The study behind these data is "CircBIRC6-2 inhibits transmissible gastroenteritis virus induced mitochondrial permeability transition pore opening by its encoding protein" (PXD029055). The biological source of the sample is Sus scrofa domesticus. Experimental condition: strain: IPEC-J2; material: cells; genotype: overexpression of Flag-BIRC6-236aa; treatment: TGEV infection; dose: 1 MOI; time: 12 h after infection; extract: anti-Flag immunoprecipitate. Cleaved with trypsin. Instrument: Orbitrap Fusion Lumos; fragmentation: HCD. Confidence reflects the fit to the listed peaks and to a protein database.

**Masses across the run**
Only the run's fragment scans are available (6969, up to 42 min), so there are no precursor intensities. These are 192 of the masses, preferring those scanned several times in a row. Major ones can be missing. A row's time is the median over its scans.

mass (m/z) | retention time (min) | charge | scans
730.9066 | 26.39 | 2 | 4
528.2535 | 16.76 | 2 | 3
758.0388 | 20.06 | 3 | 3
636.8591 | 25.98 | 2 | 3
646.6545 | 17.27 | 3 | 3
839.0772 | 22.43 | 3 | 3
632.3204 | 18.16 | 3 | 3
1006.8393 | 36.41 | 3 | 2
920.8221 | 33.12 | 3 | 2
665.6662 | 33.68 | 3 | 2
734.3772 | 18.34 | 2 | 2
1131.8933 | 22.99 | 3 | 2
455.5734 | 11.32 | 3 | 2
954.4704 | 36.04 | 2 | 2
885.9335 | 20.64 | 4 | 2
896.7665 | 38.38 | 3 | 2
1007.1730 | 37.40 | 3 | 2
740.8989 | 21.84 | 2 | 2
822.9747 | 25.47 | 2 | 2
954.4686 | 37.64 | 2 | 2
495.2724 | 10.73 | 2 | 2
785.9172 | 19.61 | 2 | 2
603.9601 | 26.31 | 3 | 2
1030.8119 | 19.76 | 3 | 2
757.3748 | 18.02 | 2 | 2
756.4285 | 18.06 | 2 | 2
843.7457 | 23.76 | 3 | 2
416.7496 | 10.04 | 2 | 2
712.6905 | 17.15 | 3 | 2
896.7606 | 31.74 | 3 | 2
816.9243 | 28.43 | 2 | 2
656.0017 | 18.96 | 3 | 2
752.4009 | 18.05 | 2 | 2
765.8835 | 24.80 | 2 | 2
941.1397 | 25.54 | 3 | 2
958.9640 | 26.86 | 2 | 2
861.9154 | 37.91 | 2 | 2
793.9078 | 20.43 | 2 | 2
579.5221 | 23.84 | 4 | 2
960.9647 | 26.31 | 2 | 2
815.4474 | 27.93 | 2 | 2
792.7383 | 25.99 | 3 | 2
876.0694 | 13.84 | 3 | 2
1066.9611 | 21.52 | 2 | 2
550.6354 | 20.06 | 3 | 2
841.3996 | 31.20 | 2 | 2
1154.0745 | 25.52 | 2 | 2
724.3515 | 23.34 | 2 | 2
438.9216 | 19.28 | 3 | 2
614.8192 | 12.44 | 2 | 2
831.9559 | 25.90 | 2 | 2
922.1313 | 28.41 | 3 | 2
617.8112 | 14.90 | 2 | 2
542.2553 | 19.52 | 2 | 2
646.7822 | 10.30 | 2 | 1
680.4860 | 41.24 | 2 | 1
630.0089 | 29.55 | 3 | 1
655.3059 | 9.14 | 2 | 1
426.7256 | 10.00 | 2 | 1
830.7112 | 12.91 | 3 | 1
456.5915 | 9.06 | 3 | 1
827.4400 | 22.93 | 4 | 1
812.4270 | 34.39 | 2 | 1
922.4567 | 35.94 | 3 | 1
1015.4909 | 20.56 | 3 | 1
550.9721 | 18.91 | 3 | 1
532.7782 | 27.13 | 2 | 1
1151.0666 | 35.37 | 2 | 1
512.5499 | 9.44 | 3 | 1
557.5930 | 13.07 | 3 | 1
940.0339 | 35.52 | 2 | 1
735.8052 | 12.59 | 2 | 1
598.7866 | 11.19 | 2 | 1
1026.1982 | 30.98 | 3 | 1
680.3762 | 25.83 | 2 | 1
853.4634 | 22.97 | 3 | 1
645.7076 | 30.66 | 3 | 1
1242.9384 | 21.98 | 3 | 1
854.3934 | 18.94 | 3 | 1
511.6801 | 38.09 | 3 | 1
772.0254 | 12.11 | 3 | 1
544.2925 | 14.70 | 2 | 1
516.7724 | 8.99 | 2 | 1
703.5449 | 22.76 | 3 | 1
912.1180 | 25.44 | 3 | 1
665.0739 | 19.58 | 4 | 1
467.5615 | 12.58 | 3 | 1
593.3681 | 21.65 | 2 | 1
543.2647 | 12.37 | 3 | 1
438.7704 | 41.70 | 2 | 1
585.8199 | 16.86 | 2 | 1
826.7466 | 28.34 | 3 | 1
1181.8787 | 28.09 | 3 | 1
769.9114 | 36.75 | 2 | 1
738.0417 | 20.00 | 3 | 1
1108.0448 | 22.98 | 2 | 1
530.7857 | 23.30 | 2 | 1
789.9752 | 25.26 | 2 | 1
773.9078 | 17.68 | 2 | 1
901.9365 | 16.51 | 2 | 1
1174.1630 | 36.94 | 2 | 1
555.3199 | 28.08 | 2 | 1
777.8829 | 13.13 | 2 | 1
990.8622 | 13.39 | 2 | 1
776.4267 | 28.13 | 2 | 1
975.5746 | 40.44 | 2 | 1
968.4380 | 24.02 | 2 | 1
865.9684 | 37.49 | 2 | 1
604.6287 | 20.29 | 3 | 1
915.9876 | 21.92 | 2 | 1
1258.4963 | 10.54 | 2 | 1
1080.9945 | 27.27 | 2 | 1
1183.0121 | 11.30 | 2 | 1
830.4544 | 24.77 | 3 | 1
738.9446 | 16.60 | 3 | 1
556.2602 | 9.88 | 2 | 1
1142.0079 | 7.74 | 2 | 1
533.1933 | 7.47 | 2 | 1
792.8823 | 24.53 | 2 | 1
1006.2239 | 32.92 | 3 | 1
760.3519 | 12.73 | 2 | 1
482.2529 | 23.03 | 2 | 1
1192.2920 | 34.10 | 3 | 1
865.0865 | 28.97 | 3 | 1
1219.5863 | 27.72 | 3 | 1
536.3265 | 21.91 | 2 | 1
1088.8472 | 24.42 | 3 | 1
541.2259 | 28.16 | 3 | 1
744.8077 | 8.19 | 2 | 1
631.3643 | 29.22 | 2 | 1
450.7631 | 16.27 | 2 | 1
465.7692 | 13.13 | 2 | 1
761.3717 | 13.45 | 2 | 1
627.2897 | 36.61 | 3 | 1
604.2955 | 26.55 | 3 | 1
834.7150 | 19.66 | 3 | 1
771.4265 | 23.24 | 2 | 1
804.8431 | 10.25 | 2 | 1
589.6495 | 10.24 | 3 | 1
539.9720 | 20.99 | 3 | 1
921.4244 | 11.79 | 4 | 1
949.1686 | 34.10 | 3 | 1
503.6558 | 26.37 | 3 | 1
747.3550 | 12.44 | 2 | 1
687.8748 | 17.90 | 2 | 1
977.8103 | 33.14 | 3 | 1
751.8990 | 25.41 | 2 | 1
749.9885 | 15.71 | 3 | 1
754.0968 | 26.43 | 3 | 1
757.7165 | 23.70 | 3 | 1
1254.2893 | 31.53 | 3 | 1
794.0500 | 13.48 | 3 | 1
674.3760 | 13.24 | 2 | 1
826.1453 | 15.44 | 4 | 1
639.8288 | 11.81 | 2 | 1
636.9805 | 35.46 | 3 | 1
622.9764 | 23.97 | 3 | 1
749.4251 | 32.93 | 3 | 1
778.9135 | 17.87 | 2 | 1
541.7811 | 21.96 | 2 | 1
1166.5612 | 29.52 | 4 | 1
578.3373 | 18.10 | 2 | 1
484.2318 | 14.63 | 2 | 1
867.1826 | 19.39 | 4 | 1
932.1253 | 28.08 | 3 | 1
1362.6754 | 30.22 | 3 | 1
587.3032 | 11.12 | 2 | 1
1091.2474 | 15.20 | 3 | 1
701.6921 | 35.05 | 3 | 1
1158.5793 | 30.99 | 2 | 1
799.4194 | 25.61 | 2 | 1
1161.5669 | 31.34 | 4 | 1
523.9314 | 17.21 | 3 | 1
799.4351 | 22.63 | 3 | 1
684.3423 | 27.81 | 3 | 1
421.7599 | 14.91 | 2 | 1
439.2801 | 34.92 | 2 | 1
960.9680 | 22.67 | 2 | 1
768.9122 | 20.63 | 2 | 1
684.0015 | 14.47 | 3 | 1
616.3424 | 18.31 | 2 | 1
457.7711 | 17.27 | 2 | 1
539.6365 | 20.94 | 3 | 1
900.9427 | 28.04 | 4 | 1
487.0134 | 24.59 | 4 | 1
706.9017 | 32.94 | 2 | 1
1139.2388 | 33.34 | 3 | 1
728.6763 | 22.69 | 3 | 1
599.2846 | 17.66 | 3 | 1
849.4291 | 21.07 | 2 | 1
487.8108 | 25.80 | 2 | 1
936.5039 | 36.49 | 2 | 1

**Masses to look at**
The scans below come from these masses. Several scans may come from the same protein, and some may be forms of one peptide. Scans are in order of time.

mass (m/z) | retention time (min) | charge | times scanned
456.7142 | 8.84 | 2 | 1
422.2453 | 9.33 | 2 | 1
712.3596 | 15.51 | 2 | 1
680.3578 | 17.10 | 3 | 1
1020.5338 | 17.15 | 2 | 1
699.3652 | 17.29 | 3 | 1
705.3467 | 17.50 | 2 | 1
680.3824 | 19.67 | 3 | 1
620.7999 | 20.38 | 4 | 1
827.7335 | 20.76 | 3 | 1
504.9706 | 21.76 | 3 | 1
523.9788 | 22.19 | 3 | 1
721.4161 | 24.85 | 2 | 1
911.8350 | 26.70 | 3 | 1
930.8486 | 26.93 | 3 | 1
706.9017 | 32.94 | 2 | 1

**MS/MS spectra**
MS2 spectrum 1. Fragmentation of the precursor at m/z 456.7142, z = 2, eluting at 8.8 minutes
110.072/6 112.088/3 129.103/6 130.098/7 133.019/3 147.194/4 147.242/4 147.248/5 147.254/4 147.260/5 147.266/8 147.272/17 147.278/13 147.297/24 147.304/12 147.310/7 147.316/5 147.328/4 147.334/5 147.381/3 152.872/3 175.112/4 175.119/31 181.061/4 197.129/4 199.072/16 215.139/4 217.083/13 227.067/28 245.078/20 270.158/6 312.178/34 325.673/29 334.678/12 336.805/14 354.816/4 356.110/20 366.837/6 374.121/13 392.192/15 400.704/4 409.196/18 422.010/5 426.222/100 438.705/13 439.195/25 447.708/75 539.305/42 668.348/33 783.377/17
Assignments:
175.119	y1
312.178	y2
426.222	y3
539.305	y4
270.158	y4++
668.348	y5
334.678	y5++
783.377	y6
392.192	y6++
245.078	b2
374.121	b3
409.196	y3-NH3
325.673	y5-H2O++
227.067	b2-H2O
356.110	b3-H2O
217.083	a2
447.708	parent-H2O++
110.072	H immonium
112.088	R-NH3 immonium
Candidate: EDEINHR
ID confidence: very high
From: Keratin, type II cytoskeletal 7 (A0A4X1WC36) (or a close relative)

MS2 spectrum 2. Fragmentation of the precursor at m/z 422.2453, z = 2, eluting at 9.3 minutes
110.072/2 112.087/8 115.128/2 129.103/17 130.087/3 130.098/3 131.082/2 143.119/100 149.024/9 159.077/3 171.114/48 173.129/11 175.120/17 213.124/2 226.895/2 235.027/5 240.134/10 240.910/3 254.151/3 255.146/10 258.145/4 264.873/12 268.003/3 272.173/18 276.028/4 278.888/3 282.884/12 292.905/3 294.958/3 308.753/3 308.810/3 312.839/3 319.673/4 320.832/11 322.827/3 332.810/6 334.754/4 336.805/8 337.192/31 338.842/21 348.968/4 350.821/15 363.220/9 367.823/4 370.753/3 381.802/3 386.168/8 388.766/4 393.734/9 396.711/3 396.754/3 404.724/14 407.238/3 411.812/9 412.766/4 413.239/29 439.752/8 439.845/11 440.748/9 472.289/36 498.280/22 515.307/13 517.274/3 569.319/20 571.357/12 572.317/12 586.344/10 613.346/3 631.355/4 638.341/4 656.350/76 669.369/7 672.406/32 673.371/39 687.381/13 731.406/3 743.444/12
Assignments:
175.120	y1
272.173	y2
515.307	y4
586.344	y5
673.371	y6
337.192	y6++
393.734	y7++
171.114	b2
258.145	b3
572.317	b6
669.369	b7
255.146	y2-NH3
498.280	y4-NH3
569.319	y5-NH3
656.350	y6-NH3
240.134	b3-H2O
143.119	a2
413.239	parent-H2O++
131.082	int SA-CO
159.077	int SA
112.087	R-NH3 immonium
Candidate: GLSASRPR
ID confidence: very high
From: Keratin, type II cytoskeletal 7 (A0A4X1WC36) (or a close relative)

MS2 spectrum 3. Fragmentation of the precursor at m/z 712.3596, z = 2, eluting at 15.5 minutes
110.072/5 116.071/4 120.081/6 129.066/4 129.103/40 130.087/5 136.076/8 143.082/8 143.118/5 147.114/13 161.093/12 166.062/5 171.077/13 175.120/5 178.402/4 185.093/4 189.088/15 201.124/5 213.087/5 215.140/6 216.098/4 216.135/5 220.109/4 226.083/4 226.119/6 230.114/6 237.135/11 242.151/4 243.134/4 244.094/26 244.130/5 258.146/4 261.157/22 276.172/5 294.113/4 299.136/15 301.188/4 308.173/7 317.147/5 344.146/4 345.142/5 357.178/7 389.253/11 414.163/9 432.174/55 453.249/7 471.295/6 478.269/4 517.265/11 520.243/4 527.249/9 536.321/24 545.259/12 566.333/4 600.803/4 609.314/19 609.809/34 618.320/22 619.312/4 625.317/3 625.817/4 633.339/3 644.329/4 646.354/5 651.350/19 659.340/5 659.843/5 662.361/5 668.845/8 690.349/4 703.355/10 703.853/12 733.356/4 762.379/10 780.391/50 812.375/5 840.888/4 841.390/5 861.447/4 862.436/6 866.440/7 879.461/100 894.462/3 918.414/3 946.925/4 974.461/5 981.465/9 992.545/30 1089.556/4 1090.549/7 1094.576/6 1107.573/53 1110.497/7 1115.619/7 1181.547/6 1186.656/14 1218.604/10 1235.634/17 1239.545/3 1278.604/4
Assignments:
147.114	y1
261.157	y2
389.253	y3
536.321	y4
651.350	y5
780.391	y6
879.461	y7
992.545	y8
1107.573	y9
1235.634	y10
618.320	y10++
668.845	y11++
189.088	b2
317.147	b3
432.174	b4
545.259	b5
644.329	b6
129.103	y1-H2O
130.087	y1-NH3
244.130	y2-NH3
633.339	y5-H2O
762.379	y6-H2O
861.447	y7-H2O
862.436	y7-NH3
1089.556	y9-H2O
1090.549	y9-NH3
1218.604	y10-NH3
609.314	y10-H2O++
609.809	y10-NH3++
659.843	y11-H2O++
171.077	b2-H2O
299.136	b3-H2O
414.163	b4-H2O
527.249	b5-H2O
161.093	a2
517.265	a5
703.355	parent-H2O++
703.853	parent-NH3++
216.098	int QD-CO
230.114	int TQ
244.094	int QD
276.172	int FK
344.146	int VED
345.142	int TQD
357.178	int QDI
520.243	int EDFK
120.081	F immonium
Candidate: STQDIVEDFKNK
ID confidence: very high
From: Keratin, type II cytoskeletal 7 (A0A4X1WC36) (or a close relative)

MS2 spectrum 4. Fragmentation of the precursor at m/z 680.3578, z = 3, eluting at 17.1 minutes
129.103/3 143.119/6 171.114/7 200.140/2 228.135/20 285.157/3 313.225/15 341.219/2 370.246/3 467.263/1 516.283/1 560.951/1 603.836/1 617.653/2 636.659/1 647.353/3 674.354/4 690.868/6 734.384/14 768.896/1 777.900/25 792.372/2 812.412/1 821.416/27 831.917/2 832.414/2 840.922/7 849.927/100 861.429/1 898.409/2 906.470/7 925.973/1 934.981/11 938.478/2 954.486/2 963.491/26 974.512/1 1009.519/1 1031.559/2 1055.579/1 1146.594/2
Assignments:
603.836	y11++
647.353	y12++
690.868	y13++
734.384	y14++
777.900	y15++
821.416	y16++
849.927	y17++
906.470	y18++
934.981	y19++
963.491	y20++
171.114	b2
228.135	b3
341.219	b4
768.896	y15-H2O++
812.412	y16-H2O++
840.922	y17-H2O++
925.973	y19-H2O++
954.486	y20-H2O++
467.263	b6-H2O
143.119	a2
200.140	a3
313.225	a4
674.354	parent-H2O+++
285.157	int GGLG
Candidate: LGGLGSSSSSSLYGLSASRPR
ID confidence: very high
From: Keratin, type II cytoskeletal 7 (A0A4X1WC36) (or a close relative)

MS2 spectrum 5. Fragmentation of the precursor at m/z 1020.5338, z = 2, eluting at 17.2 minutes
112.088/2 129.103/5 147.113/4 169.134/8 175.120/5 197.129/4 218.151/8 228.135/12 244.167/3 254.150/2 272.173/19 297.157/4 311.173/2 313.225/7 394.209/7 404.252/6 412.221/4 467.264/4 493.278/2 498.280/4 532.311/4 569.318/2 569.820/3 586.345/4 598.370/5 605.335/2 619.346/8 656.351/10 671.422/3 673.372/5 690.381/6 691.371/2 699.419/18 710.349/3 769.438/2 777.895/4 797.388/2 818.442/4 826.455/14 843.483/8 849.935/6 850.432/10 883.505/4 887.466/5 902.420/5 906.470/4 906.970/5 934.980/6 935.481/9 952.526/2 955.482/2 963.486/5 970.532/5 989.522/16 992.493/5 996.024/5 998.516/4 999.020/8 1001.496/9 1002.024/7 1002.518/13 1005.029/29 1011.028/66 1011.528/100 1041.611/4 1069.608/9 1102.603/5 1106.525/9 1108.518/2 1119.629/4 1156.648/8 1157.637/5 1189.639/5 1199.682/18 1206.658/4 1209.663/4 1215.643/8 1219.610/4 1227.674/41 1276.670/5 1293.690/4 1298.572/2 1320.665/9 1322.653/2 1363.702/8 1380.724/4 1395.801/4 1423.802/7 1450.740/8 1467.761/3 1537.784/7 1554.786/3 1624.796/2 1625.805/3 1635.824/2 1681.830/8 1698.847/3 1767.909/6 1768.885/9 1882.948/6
Assignments:
175.120	y1
272.173	y2
586.345	y5
673.372	y6
843.483	y8
1119.629	y10
1206.658	y11
1293.690	y12
1380.724	y13
1467.761	y14
1554.786	y15
777.895	y15++
1698.847	y17
849.935	y17++
906.470	y18++
934.980	y19++
963.486	y20++
228.135	b3
1767.909	b19
498.280	y4-NH3
569.318	y5-NH3
656.351	y6-NH3
769.438	y7-NH3
826.455	y8-NH3
989.522	y9-NH3
1102.603	y10-NH3
1189.639	y11-NH3
1276.670	y12-NH3
1363.702	y13-NH3
1450.740	y14-NH3
1537.784	y15-NH3
1624.796	y16-NH3
1681.830	y17-NH3
467.264	b6-H2O
902.420	b11-H2O
1011.028	parent-H2O++
1011.528	parent-NH3++
112.088	R-NH3 immonium
850.432	y17++ isotope
906.970	y18++ isotope
935.481	y19++ isotope
1625.805	y16-NH3 isotope
Candidate: LGGLGSSSSSSLYGLSASRPR with an M+1 precursor
ID confidence: very high
From: Keratin, type II cytoskeletal 7 (A0A4X1WC36) (or a close relative)

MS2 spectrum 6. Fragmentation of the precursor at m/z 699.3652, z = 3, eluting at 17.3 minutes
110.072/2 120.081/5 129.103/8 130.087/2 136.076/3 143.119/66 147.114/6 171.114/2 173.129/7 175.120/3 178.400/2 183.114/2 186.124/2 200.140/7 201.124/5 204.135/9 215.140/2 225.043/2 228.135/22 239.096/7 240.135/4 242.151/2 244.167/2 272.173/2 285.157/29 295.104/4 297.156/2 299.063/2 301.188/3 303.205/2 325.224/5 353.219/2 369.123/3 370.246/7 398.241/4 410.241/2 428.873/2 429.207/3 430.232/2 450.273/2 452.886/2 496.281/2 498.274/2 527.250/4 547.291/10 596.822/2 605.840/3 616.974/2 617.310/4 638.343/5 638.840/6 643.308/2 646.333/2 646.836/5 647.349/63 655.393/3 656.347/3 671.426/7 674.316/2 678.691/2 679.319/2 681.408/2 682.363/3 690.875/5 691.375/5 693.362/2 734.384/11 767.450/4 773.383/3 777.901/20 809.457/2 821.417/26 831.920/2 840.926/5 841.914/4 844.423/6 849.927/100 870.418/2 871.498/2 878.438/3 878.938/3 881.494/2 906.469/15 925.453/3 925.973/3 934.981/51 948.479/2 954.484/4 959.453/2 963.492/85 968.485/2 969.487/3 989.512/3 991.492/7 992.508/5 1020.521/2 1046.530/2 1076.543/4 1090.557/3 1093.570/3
Relative to scan 4, this peptide measures about 57.02 Da heavier. Recurring here: that scan's y12++, y14++, y15++, y16++, y17++, y18++, y19++ and y20++. Moved by the same mass: that scan's b2 to 228.135, b3 to 285.157, b4 to 398.241.
Assignments:
175.120	y1
272.173	y2
647.349	y12++
734.384	y14++
777.901	y15++
821.417	y16++
849.927	y17++
906.469	y18++
934.981	y19++
963.492	y20++
171.114	b1
228.135	b2
285.157	b3
398.241	b4
656.347	y6-NH3
989.512	y9-NH3
638.343	y12-H2O++
638.840	y12-NH3++
840.926	y17-H2O++
925.973	y19-H2O++
954.484	y20-H2O++
959.453	b11-H2O
143.119	a1
200.140	a2
370.246	a4
693.362	parent-H2O+++
173.129	int SL-CO
183.114	int SL-H2O
201.124	int SL
136.076	Y immonium
Candidate: [Carbamidomethyl]-LGGLGSSSSSSLYGLSASRPR
ID confidence: high
From: Keratin, type II cytoskeletal 7 (A0A4X1WC36) (or a close relative)

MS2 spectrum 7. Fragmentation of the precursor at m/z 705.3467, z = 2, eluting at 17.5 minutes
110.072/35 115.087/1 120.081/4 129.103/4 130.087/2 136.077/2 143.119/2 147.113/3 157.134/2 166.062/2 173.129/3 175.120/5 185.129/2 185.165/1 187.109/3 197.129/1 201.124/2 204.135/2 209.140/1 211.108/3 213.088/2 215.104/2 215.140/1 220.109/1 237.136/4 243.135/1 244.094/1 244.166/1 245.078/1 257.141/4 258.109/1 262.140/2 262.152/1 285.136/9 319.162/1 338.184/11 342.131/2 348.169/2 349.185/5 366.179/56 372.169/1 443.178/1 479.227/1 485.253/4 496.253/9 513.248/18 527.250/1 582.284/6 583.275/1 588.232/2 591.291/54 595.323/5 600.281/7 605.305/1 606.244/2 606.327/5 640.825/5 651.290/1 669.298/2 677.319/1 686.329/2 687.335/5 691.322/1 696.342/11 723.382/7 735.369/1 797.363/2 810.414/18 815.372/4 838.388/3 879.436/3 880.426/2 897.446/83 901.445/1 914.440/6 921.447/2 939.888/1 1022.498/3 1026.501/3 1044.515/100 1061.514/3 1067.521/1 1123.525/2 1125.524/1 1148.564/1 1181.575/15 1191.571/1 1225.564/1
Assignments:
175.120	y1
262.152	y2
349.185	y3
496.253	y4
595.323	y5
723.382	y6
810.414	y7
897.446	y8
1044.515	y9
1181.575	y10
591.291	y10++
640.825	y11++
366.179	b3
513.248	b4
600.281	b5
815.372	b7
914.440	b8
1061.514	b9
479.227	y4-NH3
879.436	y8-H2O
880.426	y8-NH3
1026.501	y9-H2O
582.284	y10-H2O++
211.108	b2-H2O
348.169	b3-H2O
669.298	b6-H2O
797.363	b7-H2O
201.124	a2
338.184	a3
485.253	a4
696.342	parent-H2O++
209.140	int VH-CO
237.136	int VH
257.141	int HF-CO
285.136	int HF
372.169	int HFS
110.072	H immonium
120.081	F immonium
Candidate: [Acetyl]-SVHFSSQVFSSR
ID confidence: very high
From: Keratin, type II cytoskeletal 7 (A0A4X1WC36) (or a close relative)

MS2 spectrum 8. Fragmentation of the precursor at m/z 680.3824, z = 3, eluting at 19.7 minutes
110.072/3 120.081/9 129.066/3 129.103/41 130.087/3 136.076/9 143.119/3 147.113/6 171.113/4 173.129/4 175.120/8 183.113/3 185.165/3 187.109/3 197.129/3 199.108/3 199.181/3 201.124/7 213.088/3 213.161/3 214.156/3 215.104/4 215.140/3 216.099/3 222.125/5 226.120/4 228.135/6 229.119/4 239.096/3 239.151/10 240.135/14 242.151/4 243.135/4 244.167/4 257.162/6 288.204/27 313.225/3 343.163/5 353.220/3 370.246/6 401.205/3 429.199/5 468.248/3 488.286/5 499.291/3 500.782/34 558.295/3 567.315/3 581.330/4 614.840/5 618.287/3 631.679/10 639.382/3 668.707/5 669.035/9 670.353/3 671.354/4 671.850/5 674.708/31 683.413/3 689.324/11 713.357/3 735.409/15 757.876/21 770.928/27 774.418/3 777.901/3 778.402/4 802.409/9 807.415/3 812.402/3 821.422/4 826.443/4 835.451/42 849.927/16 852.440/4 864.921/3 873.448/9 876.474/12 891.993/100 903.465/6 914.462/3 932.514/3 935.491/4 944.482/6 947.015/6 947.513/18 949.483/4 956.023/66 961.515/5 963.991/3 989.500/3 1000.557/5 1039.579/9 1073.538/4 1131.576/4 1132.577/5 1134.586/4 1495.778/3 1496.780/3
Assignments:
175.120	y1
288.204	y2
488.286	y4
1000.557	y9
500.782	y9++
558.295	y10++
614.840	y11++
735.409	y13++
770.928	y14++
835.451	y15++
891.993	y16++
956.023	y17++
257.162	b2
370.246	b3
499.291	b4
683.413	b6
1039.579	b9
876.474	b16++
670.353	y12-NH3++
826.443	y15-H2O++
947.015	y17-H2O++
947.513	y17-NH3++
239.151	b2-H2O
240.135	b2-NH3
353.220	b3-NH3
674.708	parent-NH3+++
201.124	int LD-CO
214.156	int QL-CO
215.140	int LE-CO
229.119	int LD
242.151	int QL
243.135	int LE
343.163	int LDGG
Candidate: KQLEALQLDGGRLEAELR
ID confidence: very high
From: Keratin, type II cytoskeletal 7 (A0A4X1WC36) (or a close relative)

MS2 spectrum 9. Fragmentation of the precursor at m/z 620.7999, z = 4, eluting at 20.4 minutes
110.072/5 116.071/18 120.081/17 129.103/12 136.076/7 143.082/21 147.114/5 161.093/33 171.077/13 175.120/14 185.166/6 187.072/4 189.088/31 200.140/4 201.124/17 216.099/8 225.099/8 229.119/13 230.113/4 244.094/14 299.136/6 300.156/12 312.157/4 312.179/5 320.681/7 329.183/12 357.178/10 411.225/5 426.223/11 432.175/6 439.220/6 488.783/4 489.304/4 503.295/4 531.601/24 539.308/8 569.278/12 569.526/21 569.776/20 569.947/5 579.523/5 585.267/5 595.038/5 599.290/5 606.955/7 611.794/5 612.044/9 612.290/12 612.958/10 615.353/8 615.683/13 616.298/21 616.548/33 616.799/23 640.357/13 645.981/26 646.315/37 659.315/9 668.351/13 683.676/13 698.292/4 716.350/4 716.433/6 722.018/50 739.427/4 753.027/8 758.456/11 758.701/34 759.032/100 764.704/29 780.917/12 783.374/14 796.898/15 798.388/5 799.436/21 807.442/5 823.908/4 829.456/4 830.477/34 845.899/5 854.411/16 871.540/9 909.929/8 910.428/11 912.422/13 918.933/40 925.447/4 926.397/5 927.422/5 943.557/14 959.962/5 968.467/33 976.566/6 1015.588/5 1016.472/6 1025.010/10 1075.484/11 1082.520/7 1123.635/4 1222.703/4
Compared with scan 1, the neutral mass is about 1567.76 Da heavier. Recurring here: scan 1's y1, y2, y3, y4, y5 and y6.
Assignments:
175.120	y1
312.179	y2
426.223	y3
539.308	y4
668.351	y5
783.374	y6
912.422	y7
1075.484	y8
659.315	y10++
796.898	y12++
531.601	y12+++
854.411	y13++
569.947	y13+++
918.933	y14++
612.958	y14+++
968.467	y15++
645.981	y15+++
1025.010	y16++
683.676	y16+++
1082.520	y17++
722.018	y17+++
764.704	y18+++
798.388	y19+++
189.088	b2
432.175	b4
845.899	y13-NH3++
909.929	y14-H2O++
910.428	y14-NH3++
959.962	y15-NH3++
171.077	b2-H2O
299.136	b3-H2O
161.093	a2
616.298	parent-H2O++++
616.548	parent-NH3++++
201.124	int DI-CO
216.099	int QD-CO
229.119	int DI
230.113	int TQ
244.094	int QD
357.178	int QDI
110.072	H immonium
120.081	F immonium
136.076	Y immonium
616.799	parent-NH3++++ isotope
646.315	y15+++ isotope
Candidate: STQDIVEDFKNKYEDEINHR
ID confidence: very high
From: Keratin, type II cytoskeletal 7 (A0A4X1WC36) (or a close relative)

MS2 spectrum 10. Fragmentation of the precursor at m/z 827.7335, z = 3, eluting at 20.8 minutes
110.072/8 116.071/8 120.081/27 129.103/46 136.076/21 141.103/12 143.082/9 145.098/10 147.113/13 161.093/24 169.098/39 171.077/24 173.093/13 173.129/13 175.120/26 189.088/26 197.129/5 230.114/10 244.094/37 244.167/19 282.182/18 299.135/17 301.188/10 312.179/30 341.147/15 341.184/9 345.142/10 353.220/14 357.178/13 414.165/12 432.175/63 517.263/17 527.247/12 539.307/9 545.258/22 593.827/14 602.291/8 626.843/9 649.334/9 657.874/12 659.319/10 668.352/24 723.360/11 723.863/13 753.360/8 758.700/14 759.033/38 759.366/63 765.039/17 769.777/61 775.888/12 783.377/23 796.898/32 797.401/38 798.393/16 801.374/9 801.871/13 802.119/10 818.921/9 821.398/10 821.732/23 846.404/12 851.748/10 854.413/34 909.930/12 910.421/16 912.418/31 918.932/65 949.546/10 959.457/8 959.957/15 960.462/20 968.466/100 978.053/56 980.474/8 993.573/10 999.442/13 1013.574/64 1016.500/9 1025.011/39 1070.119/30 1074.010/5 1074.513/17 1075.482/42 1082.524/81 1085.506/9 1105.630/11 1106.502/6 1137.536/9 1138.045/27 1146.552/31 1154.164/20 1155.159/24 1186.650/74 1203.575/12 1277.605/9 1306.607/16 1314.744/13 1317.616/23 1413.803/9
Assignments:
175.120	y1
312.179	y2
539.307	y4
668.352	y5
783.377	y6
912.418	y7
1075.482	y8
1203.575	y9
602.291	y9++
1317.616	y10
659.319	y10++
723.360	y11++
796.898	y12++
854.413	y13++
918.932	y14++
968.466	y15++
1025.011	y16++
1082.524	y17++
1146.552	y18++
189.088	b2
432.175	b4
545.258	b5
1277.605	b11
909.930	y14-H2O++
910.421	y14-NH3++
959.457	y15-H2O++
959.957	y15-NH3++
1016.500	y16-NH3++
1074.010	y17-NH3++
1137.536	y18-H2O++
1138.045	y18-NH3++
171.077	b2-H2O
299.135	b3-H2O
414.165	b4-H2O
527.247	b5-H2O
775.888	b13-H2O++
161.093	a2
517.263	a5
821.398	parent-H2O+++
230.114	int TQ
244.094	int QD
345.142	int TQD
357.178	int QDI
110.072	H immonium
120.081	F immonium
136.076	Y immonium
723.863	y11++ isotope
797.401	y12++ isotope
821.732	parent-H2O+++ isotope
960.462	y15-NH3++ isotope
1074.513	y17-NH3++ isotope
Candidate: STQDIVEDFKNKYEDEINHR with an M+1 precursor
ID confidence: very high
From: Keratin, type II cytoskeletal 7 (A0A4X1WC36) (or a close relative)

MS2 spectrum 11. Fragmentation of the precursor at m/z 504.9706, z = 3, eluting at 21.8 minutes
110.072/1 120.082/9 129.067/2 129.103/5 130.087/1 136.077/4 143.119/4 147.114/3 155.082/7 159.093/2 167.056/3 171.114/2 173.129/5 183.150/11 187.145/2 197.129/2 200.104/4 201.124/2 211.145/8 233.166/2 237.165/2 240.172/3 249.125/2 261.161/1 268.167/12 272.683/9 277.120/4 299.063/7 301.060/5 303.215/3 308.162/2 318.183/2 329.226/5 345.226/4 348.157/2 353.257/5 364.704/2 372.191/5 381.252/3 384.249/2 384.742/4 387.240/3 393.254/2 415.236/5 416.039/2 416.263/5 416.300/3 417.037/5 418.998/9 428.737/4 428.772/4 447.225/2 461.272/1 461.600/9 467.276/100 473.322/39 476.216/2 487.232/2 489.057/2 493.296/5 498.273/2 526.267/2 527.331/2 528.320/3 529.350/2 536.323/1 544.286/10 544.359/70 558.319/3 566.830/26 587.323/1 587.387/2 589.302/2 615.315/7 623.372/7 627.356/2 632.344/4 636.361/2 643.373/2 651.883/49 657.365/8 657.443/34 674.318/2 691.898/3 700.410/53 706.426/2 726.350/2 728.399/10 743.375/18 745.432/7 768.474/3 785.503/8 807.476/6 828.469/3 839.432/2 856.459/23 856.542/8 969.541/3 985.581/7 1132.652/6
Assignments:
147.114	y1
303.215	y2
416.300	y3
473.322	y4
237.165	y4++
544.359	y5
272.683	y5++
657.443	y6
329.226	y6++
785.503	y7
393.254	y7++
856.542	y8
428.772	y8++
985.581	y9
493.296	y9++
1132.652	y10
566.830	y10++
623.372	y11++
651.883	y12++
700.410	y13++
467.276	y13+++
211.145	b2
268.167	b3
381.252	b4
528.320	b5
657.365	b6
728.399	b7
856.459	b8
969.541	b9
129.103	y1-H2O
130.087	y1-NH3
527.331	y5-NH3
768.474	y7-NH3
384.742	y7-NH3++
558.319	y10-NH3++
643.373	y12-NH3++
691.898	y13-NH3++
839.432	b8-NH3
183.150	a2
240.172	a3
353.257	a4
828.469	a8
129.067	int AG
143.119	int GI-CO
155.082	int PG
171.114	int GI
200.104	int AQ
233.166	int IF-CO
249.125	int FE-CO
261.161	int IF
277.120	int FE
318.183	int GIF
348.157	int FEA
415.236	int PGIF
447.225	int GIFE
476.216	int FEAQ
615.315	int PGIFEA
120.082	F immonium
Candidate: LPGIFEAQIAGLRK
ID confidence: very high
From: Keratin, type II cytoskeletal 7 (A0A4X1WC36) (or a close relative)

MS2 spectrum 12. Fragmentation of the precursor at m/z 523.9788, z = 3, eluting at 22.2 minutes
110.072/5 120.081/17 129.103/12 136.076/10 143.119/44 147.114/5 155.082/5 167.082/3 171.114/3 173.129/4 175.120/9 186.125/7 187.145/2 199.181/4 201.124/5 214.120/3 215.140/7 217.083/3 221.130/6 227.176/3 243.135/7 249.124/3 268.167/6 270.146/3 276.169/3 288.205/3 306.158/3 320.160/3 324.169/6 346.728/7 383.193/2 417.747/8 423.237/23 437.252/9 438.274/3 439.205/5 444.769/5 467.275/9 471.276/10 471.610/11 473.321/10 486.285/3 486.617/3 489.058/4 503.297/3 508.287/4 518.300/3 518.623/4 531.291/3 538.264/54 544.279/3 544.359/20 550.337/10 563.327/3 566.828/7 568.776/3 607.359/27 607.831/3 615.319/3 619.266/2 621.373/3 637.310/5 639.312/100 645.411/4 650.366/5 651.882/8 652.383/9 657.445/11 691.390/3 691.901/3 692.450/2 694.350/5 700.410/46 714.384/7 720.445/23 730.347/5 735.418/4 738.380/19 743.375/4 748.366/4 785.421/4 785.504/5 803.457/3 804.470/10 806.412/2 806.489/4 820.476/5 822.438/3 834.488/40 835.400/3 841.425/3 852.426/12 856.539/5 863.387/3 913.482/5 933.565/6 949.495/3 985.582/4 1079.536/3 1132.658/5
Relative to scan 11, the neutral mass is about 57.02 Da heavier. Recurring here: that scan's y7, y8, y9, y10, y10++, y12++, y13++ and y13+++. Shifted by that mass: scan 11's b2 to 268.167, b4 to 438.274, b6 to 714.384, b7 to 785.421, b8 to 913.482.
Assignments:
147.114	y1
473.321	y4
544.359	y5
657.445	y6
785.504	y7
856.539	y8
985.582	y9
1132.658	y10
566.828	y10++
651.882	y12++
700.410	y13++
467.275	y13+++
171.114	b1
268.167	b2
438.274	b4
714.384	b6
785.421	b7
913.482	b8
129.103	y1-H2O
691.901	y13-NH3++
143.119	a1
518.300	parent-NH3+++
544.279	int PGIFE
615.319	int PGIFEA
120.081	F immonium
652.383	y12++ isotope
Candidate: [Carbamidomethyl]-LPGIFEAQIAGLRK
ID confidence: high
From: Keratin, type II cytoskeletal 7 (A0A4X1WC36) (or a close relative)

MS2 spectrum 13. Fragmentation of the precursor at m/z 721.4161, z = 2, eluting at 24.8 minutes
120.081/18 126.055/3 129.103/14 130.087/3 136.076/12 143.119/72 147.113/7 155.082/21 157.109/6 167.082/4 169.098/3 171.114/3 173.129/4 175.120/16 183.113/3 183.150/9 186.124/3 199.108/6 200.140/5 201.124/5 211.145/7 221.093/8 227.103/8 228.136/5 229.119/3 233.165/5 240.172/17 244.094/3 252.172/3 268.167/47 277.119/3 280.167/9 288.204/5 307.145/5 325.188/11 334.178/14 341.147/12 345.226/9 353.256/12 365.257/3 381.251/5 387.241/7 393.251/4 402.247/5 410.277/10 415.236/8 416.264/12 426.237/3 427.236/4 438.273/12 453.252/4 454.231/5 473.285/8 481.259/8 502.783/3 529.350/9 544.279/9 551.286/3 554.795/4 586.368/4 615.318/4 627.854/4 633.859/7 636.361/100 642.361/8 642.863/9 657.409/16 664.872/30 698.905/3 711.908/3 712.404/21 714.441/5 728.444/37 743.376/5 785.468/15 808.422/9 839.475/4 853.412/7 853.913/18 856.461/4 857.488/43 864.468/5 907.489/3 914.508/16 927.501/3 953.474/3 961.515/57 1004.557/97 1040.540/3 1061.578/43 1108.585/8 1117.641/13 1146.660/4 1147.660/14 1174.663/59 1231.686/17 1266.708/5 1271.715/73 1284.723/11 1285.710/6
Compared with scan 12, the neutral mass is about 128.10 Da lighter. Shared peaks include that scan's b1, b2 and b4. Moved by the same mass: that scan's y4 to 345.226 (y3 here), y5 to 416.264 (y4 here), y6 to 529.350 (y5 here), y7 to 657.409 (y6 here), y8 to 728.444 (y7 here).
Assignments:
175.120	y1
288.204	y2
345.226	y3
416.264	y4
529.350	y5
657.409	y6
728.444	y7
857.488	y8
1004.557	y9
502.783	y9++
1117.641	y10
1174.663	y11
1271.715	y12
636.361	y12++
171.114	b1
268.167	b2
325.188	b3
438.273	b4
157.109	y1-H2O
839.475	y8-H2O
627.854	y12-NH3++
143.119	a1
240.172	a2
410.277	a4
712.404	parent-H2O++
155.082	int PG
277.119	int FE
415.236	int PGIF
544.279	int PGIFE
615.318	int PGIFEA
120.081	F immonium
Candidate: [Carbamidomethyl]-LPGIFEAQIAGLR
ID confidence: moderate
From: Keratin, type II cytoskeletal 7 (A0A4X1WC36) (or a close relative), if the peptide is right

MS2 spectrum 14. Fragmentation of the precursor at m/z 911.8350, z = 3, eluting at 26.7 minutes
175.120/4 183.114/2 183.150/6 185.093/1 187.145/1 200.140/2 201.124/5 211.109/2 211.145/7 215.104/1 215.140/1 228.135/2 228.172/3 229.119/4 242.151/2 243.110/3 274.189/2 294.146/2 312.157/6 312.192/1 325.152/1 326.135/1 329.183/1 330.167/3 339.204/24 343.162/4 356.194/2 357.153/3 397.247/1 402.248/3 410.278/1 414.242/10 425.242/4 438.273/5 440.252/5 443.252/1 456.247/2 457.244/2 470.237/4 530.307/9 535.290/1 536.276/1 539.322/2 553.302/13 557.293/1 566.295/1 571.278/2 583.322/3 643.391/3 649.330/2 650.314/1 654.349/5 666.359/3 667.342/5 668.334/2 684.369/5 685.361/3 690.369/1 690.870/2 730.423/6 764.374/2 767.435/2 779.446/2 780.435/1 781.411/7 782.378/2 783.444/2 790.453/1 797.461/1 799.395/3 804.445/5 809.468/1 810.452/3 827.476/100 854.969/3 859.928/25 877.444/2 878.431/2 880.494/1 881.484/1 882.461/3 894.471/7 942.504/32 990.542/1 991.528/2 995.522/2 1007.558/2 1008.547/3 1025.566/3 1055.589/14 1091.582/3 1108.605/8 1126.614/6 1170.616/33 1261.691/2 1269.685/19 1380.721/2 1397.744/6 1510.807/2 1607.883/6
Assignments:
175.120	y1
274.189	y2
402.248	y3
530.307	y4
643.391	y5
730.423	y6
827.476	y7
414.242	y7++
942.504	y8
1055.589	y9
1170.616	y10
1269.685	y11
1397.744	y12
1607.883	y14
804.445	y14++
854.969	y15++
229.119	b2
330.167	b3
443.252	b4
557.293	b5
799.395	b7
1025.566	b9
1126.614	b10
809.468	y7-H2O
810.452	y7-NH3
1380.721	y12-NH3
690.369	y12-H2O++
211.109	b2-H2O
312.157	b3-H2O
425.242	b4-H2O
667.342	b6-H2O
668.334	b6-NH3
782.378	b7-NH3
894.471	b8-H2O
1007.558	b9-H2O
1008.547	b9-NH3
1108.605	b10-H2O
201.124	a2
183.150	int PL-CO
185.093	int PS
187.145	int TI-CO
200.140	int IN-CO
211.145	int PL
215.104	int VD
215.140	int TI
228.135	int IN
242.151	int LQ
243.110	int NQ
312.192	int LTP
329.183	int TIN
339.204	int PLQ
343.162	int QVD
356.194	int INQ
357.153	int NQN
438.273	int PLQV
440.252	int TPLQ
456.247	int LQVD
457.244	int TINQ
470.237	int INQN
553.302	int PLQVD
690.870	y12-H2O++ isotope
Candidate: EVTINQNLLTPLQVDIDPSIQQVR
ID confidence: very high
From: Keratin, type II cytoskeletal 7 (A0A4X1WC36) (or a close relative)

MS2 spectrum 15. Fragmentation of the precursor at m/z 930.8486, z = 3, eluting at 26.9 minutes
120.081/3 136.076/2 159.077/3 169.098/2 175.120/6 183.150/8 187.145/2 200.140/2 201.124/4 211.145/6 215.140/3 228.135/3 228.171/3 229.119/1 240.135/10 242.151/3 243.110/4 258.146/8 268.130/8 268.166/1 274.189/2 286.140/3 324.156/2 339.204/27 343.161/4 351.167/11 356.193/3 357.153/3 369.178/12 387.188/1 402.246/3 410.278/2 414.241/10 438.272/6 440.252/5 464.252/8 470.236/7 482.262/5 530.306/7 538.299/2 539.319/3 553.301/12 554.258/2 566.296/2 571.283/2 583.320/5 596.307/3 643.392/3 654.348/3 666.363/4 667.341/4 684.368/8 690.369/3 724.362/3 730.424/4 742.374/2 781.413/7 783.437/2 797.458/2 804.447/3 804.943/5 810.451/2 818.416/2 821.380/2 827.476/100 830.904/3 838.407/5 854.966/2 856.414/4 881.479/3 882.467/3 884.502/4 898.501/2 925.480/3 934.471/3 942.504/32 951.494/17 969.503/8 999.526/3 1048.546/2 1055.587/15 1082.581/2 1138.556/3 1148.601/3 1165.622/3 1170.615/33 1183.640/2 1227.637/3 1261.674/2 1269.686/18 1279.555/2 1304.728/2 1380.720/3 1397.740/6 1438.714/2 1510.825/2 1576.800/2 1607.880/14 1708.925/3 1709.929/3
Assignments:
175.120	y1
274.189	y2
402.246	y3
530.306	y4
643.392	y5
730.424	y6
827.476	y7
414.241	y7++
942.504	y8
1055.587	y9
1170.615	y10
1269.686	y11
1397.740	y12
1510.825	y13
1607.880	y14
804.447	y14++
1708.925	y15
854.966	y15++
286.140	b2
387.188	b3
742.374	b6
856.414	b7
969.503	b8
1082.581	b9
1183.640	b10
810.451	y7-NH3
925.480	y8-NH3
1380.720	y12-NH3
690.369	y12-H2O++
268.130	b2-H2O
369.178	b3-H2O
482.262	b4-H2O
596.307	b5-H2O
724.362	b6-H2O
838.407	b7-H2O
951.494	b8-H2O
1165.622	b10-H2O
159.077	a1
258.146	a2
183.150	int PL-CO
187.145	int TI-CO
200.140	int IN-CO
201.124	int VT
211.145	int PL
215.140	int TI
228.135	int IN
229.119	int DI
242.151	int LQ
243.110	int NQ
339.204	int PLQ
343.161	int QVD
356.193	int INQ
357.153	int NQN
438.272	int PLQV
440.252	int TPLQ
470.236	int INQN
553.301	int PLQVD
804.943	y14++ isotope
1709.929	y15 isotope
Candidate: [Carbamidomethyl]-EVTINQNLLTPLQVDIDPSIQQVR
ID confidence: very low
Could also be: E[Carbamidomethyl]VTINQNLLTPLQVDIDPSIQQVR, very low
From: Keratin, type II cytoskeletal 7 (A0A4X1WC36) (or a close relative), if the peptide is right

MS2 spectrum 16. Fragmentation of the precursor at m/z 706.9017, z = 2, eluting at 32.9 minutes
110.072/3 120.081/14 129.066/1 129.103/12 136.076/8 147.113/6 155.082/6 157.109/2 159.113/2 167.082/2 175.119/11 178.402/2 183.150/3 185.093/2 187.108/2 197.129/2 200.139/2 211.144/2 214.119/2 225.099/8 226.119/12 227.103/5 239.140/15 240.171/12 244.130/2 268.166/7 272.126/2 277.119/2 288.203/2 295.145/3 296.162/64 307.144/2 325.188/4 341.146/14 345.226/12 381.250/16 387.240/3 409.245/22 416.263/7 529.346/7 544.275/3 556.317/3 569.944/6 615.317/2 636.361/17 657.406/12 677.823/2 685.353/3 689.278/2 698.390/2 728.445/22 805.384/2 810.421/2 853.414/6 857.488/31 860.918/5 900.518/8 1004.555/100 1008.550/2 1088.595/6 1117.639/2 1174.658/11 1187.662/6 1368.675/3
Assignments:
175.119	y1
288.203	y2
345.226	y3
416.263	y4
529.346	y5
657.406	y6
728.445	y7
857.488	y8
1004.555	y9
1117.639	y10
1174.658	y11
636.361	y12++
239.140	b2
296.162	b3
409.245	b4
556.317	b5
685.353	b6
157.109	y1-H2O
211.144	a2
268.166	a3
381.250	a4
698.390	parent-NH3++
129.066	int AG
155.082	int PG
277.119	int FE
544.275	int PGIFE
615.317	int PGIFEA
120.081	F immonium
Candidate: [Formyl]-LPGIFEAQIAGLR
ID confidence: high
From: Keratin, type II cytoskeletal 7 (A0A4X1WC36) (or a close relative)

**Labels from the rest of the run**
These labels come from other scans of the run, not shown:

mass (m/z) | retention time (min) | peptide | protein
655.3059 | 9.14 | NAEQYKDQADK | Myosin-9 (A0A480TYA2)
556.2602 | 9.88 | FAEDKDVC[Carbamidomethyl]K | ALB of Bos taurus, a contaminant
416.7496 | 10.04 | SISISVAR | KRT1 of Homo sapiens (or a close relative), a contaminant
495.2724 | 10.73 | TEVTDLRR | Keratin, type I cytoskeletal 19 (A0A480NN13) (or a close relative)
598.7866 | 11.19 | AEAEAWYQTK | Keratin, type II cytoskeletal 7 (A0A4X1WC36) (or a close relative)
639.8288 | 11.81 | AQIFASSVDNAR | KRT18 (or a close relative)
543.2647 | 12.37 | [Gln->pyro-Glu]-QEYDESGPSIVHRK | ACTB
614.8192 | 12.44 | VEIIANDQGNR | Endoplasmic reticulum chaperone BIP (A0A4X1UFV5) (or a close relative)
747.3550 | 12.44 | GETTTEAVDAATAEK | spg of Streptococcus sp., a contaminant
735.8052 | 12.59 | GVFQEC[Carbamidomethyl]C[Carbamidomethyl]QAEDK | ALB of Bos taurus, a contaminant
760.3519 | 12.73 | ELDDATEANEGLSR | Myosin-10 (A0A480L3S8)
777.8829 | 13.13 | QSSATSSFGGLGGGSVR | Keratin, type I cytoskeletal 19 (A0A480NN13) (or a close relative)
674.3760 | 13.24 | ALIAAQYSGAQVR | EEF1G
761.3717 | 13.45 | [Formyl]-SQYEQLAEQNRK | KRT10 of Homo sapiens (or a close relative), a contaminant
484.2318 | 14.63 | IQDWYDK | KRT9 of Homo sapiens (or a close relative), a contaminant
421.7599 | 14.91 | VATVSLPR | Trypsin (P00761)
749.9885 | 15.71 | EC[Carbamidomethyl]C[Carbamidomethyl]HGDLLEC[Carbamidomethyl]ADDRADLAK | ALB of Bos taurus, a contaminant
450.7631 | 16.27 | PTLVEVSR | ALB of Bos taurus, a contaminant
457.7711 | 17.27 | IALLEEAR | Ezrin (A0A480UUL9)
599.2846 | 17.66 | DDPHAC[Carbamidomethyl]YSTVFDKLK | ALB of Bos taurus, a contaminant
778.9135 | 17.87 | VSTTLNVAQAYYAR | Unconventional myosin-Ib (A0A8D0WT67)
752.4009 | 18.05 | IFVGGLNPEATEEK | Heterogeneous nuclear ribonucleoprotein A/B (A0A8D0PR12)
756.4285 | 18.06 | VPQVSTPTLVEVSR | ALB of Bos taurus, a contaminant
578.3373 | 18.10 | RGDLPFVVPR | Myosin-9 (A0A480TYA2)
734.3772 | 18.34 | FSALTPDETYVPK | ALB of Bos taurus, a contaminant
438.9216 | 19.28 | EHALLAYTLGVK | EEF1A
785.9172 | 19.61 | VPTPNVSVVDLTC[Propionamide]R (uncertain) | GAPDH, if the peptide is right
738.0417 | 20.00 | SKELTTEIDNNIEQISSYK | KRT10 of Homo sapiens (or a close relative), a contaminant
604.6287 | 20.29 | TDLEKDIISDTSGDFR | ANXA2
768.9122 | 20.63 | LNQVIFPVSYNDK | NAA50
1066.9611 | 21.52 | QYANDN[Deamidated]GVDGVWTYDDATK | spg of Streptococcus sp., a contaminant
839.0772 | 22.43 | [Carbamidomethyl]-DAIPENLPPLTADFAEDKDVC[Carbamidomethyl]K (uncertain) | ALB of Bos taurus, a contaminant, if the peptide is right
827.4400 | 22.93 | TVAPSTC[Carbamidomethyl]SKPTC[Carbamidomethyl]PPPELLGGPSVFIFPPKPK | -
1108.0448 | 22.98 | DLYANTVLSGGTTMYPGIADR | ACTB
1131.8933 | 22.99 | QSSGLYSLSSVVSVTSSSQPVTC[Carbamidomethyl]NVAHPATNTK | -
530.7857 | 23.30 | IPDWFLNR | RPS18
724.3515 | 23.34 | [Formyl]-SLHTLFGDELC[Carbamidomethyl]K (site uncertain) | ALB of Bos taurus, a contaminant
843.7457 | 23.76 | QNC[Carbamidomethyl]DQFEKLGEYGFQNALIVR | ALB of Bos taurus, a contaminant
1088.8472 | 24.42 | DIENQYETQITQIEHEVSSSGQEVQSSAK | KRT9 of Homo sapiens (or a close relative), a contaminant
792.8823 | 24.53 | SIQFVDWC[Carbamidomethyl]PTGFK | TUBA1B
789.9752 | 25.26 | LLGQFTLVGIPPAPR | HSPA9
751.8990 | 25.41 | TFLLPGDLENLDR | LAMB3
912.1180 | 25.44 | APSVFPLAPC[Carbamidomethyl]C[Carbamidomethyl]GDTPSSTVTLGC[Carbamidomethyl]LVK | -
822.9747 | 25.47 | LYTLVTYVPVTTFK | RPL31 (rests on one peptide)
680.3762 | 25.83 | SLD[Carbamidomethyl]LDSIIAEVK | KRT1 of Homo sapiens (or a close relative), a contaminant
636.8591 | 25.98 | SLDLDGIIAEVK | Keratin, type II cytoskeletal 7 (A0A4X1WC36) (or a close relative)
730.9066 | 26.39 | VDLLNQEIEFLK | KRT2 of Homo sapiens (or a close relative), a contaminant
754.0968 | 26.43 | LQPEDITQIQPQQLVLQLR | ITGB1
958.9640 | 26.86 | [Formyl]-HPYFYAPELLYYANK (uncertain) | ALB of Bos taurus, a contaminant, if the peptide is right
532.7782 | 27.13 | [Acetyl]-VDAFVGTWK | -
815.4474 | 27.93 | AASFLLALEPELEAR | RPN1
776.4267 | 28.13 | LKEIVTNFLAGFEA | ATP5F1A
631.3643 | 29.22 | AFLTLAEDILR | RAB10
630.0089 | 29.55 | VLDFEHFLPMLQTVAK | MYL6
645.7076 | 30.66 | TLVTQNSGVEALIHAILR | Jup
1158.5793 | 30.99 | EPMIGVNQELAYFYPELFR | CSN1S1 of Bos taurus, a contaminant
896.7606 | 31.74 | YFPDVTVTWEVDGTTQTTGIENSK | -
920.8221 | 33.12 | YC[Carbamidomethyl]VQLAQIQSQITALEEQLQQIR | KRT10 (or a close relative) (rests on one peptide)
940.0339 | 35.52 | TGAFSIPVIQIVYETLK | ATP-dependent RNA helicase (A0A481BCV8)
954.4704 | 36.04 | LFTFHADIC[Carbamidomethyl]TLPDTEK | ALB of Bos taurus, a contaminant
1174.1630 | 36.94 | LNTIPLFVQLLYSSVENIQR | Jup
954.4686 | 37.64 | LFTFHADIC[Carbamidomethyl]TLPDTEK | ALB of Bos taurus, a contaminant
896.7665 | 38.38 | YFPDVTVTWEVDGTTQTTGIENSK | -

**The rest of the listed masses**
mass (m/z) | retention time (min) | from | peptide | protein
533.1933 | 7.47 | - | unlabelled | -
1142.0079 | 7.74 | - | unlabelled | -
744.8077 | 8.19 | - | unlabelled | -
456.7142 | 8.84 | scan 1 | EDEINHR | Keratin, type II cytoskeletal 7 (A0A4X1WC36) (or a close relative)
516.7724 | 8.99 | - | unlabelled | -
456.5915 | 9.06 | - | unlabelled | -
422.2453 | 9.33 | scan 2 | GLSASRPR | Keratin, type II cytoskeletal 7 (A0A4X1WC36) (or a close relative)
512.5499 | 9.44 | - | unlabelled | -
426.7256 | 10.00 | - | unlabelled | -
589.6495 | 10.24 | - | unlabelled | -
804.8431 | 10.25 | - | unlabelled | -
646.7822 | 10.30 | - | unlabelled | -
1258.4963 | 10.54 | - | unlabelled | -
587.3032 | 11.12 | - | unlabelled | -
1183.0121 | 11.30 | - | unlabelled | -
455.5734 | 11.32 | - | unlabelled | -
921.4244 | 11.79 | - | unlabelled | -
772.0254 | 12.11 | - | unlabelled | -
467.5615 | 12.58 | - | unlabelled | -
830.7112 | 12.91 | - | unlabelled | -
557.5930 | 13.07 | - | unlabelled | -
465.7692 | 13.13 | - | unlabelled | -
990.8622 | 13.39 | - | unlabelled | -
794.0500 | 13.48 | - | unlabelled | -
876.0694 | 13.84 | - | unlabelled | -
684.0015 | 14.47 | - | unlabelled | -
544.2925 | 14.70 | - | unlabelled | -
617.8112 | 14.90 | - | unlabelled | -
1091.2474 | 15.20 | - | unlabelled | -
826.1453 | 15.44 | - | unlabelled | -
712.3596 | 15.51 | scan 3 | STQDIVEDFKNK | Keratin, type II cytoskeletal 7 (A0A4X1WC36) (or a close relative)
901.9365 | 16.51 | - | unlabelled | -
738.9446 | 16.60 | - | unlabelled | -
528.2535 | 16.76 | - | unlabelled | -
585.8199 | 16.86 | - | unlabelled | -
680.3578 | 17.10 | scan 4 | LGGLGSSSSSSLYGLSASRPR | Keratin, type II cytoskeletal 7 (A0A4X1WC36) (or a close relative)
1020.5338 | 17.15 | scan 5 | LGGLGSSSSSSLYGLSASRPR with an M+1 precursor | Keratin, type II cytoskeletal 7 (A0A4X1WC36) (or a close relative)
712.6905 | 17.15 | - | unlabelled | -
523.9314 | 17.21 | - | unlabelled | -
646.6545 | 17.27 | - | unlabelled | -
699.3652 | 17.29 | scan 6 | [Carbamidomethyl]-LGGLGSSSSSSLYGLSASRPR | Keratin, type II cytoskeletal 7 (A0A4X1WC36) (or a close relative)
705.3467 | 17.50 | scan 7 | [Acetyl]-SVHFSSQVFSSR | Keratin, type II cytoskeletal 7 (A0A4X1WC36) (or a close relative)
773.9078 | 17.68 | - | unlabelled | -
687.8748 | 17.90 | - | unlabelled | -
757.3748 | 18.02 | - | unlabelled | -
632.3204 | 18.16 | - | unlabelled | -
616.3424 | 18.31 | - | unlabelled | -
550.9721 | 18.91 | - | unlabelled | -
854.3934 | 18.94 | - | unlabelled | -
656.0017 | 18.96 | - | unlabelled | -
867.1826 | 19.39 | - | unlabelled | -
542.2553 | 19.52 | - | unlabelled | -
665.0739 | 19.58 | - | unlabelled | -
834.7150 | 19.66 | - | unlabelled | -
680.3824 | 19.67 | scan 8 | KQLEALQLDGGRLEAELR | Keratin, type II cytoskeletal 7 (A0A4X1WC36) (or a close relative)
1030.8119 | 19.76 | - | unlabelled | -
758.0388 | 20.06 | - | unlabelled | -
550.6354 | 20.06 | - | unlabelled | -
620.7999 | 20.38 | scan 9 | STQDIVEDFKNKYEDEINHR | Keratin, type II cytoskeletal 7 (A0A4X1WC36) (or a close relative)
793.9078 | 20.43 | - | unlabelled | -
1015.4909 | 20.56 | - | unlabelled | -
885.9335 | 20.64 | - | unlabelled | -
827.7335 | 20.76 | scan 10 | STQDIVEDFKNKYEDEINHR with an M+1 precursor | Keratin, type II cytoskeletal 7 (A0A4X1WC36) (or a close relative)
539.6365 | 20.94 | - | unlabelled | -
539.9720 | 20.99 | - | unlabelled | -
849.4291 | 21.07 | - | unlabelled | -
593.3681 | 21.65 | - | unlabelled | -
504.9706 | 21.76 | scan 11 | LPGIFEAQIAGLRK | Keratin, type II cytoskeletal 7 (A0A4X1WC36) (or a close relative)
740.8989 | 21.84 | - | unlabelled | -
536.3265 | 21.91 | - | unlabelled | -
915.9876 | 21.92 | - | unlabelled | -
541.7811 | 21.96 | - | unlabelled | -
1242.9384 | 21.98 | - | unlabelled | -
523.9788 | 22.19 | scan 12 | [Carbamidomethyl]-LPGIFEAQIAGLRK | Keratin, type II cytoskeletal 7 (A0A4X1WC36) (or a close relative)
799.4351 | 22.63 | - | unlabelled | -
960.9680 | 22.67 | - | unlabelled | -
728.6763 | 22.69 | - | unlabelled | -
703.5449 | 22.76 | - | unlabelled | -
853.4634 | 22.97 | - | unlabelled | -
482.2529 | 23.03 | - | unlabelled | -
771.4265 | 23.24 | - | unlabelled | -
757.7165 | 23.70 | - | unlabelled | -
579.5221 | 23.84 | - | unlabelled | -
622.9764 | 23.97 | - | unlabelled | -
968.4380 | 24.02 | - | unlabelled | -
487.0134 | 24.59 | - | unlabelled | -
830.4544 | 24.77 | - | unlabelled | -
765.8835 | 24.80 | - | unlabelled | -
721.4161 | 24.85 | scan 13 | [Carbamidomethyl]-LPGIFEAQIAGLR (uncertain) | Keratin, type II cytoskeletal 7 (A0A4X1WC36) (or a close relative), if the peptide is right
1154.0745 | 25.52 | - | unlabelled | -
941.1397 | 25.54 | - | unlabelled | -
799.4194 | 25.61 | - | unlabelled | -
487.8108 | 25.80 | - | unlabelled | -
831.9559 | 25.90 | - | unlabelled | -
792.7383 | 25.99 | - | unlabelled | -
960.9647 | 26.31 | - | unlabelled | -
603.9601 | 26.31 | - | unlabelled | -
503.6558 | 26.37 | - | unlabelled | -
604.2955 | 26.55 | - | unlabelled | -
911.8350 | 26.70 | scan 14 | EVTINQNLLTPLQVDIDPSIQQVR | Keratin, type II cytoskeletal 7 (A0A4X1WC36) (or a close relative)
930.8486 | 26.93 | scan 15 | [Carbamidomethyl]-EVTINQNLLTPLQVDIDPSIQQVR (only a guess) | Keratin, type II cytoskeletal 7 (A0A4X1WC36) (or a close relative), if the peptide is right
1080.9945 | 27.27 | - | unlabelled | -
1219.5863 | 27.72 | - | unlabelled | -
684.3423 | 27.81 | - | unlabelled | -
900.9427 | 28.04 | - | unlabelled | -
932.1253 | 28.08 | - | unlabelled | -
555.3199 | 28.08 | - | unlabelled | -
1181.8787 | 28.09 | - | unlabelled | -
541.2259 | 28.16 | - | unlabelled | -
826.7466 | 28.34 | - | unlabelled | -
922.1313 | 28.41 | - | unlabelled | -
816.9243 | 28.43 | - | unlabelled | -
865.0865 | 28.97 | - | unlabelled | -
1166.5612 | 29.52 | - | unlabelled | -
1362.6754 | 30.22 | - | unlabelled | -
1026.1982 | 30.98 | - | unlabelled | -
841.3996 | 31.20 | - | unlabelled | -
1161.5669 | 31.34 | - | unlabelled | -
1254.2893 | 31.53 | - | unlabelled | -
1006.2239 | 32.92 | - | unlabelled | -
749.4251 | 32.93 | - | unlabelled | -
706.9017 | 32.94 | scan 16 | [Formyl]-LPGIFEAQIAGLR | Keratin, type II cytoskeletal 7 (A0A4X1WC36) (or a close relative)
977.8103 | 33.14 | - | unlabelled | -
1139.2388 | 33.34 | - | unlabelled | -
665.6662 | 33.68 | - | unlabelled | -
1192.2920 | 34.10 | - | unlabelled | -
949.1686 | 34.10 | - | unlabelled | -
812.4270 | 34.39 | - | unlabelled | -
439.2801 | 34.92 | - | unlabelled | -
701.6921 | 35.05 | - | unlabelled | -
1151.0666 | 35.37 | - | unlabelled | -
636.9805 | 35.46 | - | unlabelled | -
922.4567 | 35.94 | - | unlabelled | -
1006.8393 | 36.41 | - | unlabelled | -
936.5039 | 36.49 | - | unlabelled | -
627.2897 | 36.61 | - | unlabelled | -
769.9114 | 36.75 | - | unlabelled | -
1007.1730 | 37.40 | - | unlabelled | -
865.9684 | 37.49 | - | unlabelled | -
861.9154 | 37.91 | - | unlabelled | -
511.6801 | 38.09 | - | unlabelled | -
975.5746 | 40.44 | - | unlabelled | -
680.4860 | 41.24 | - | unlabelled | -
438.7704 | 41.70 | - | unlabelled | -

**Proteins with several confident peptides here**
- Scans 1, 2, 3, 4, 5, 6, 7, 8, 9, 10, 11, 12, 14 and 16: 10 peptides of Keratin, type II cytoskeletal 7 (A0A4X1WC36). These scans cover residues 2-13, 31-51, 68-91 and 140-190 of its 468 residues. Scans 13 and 15 may belong here too.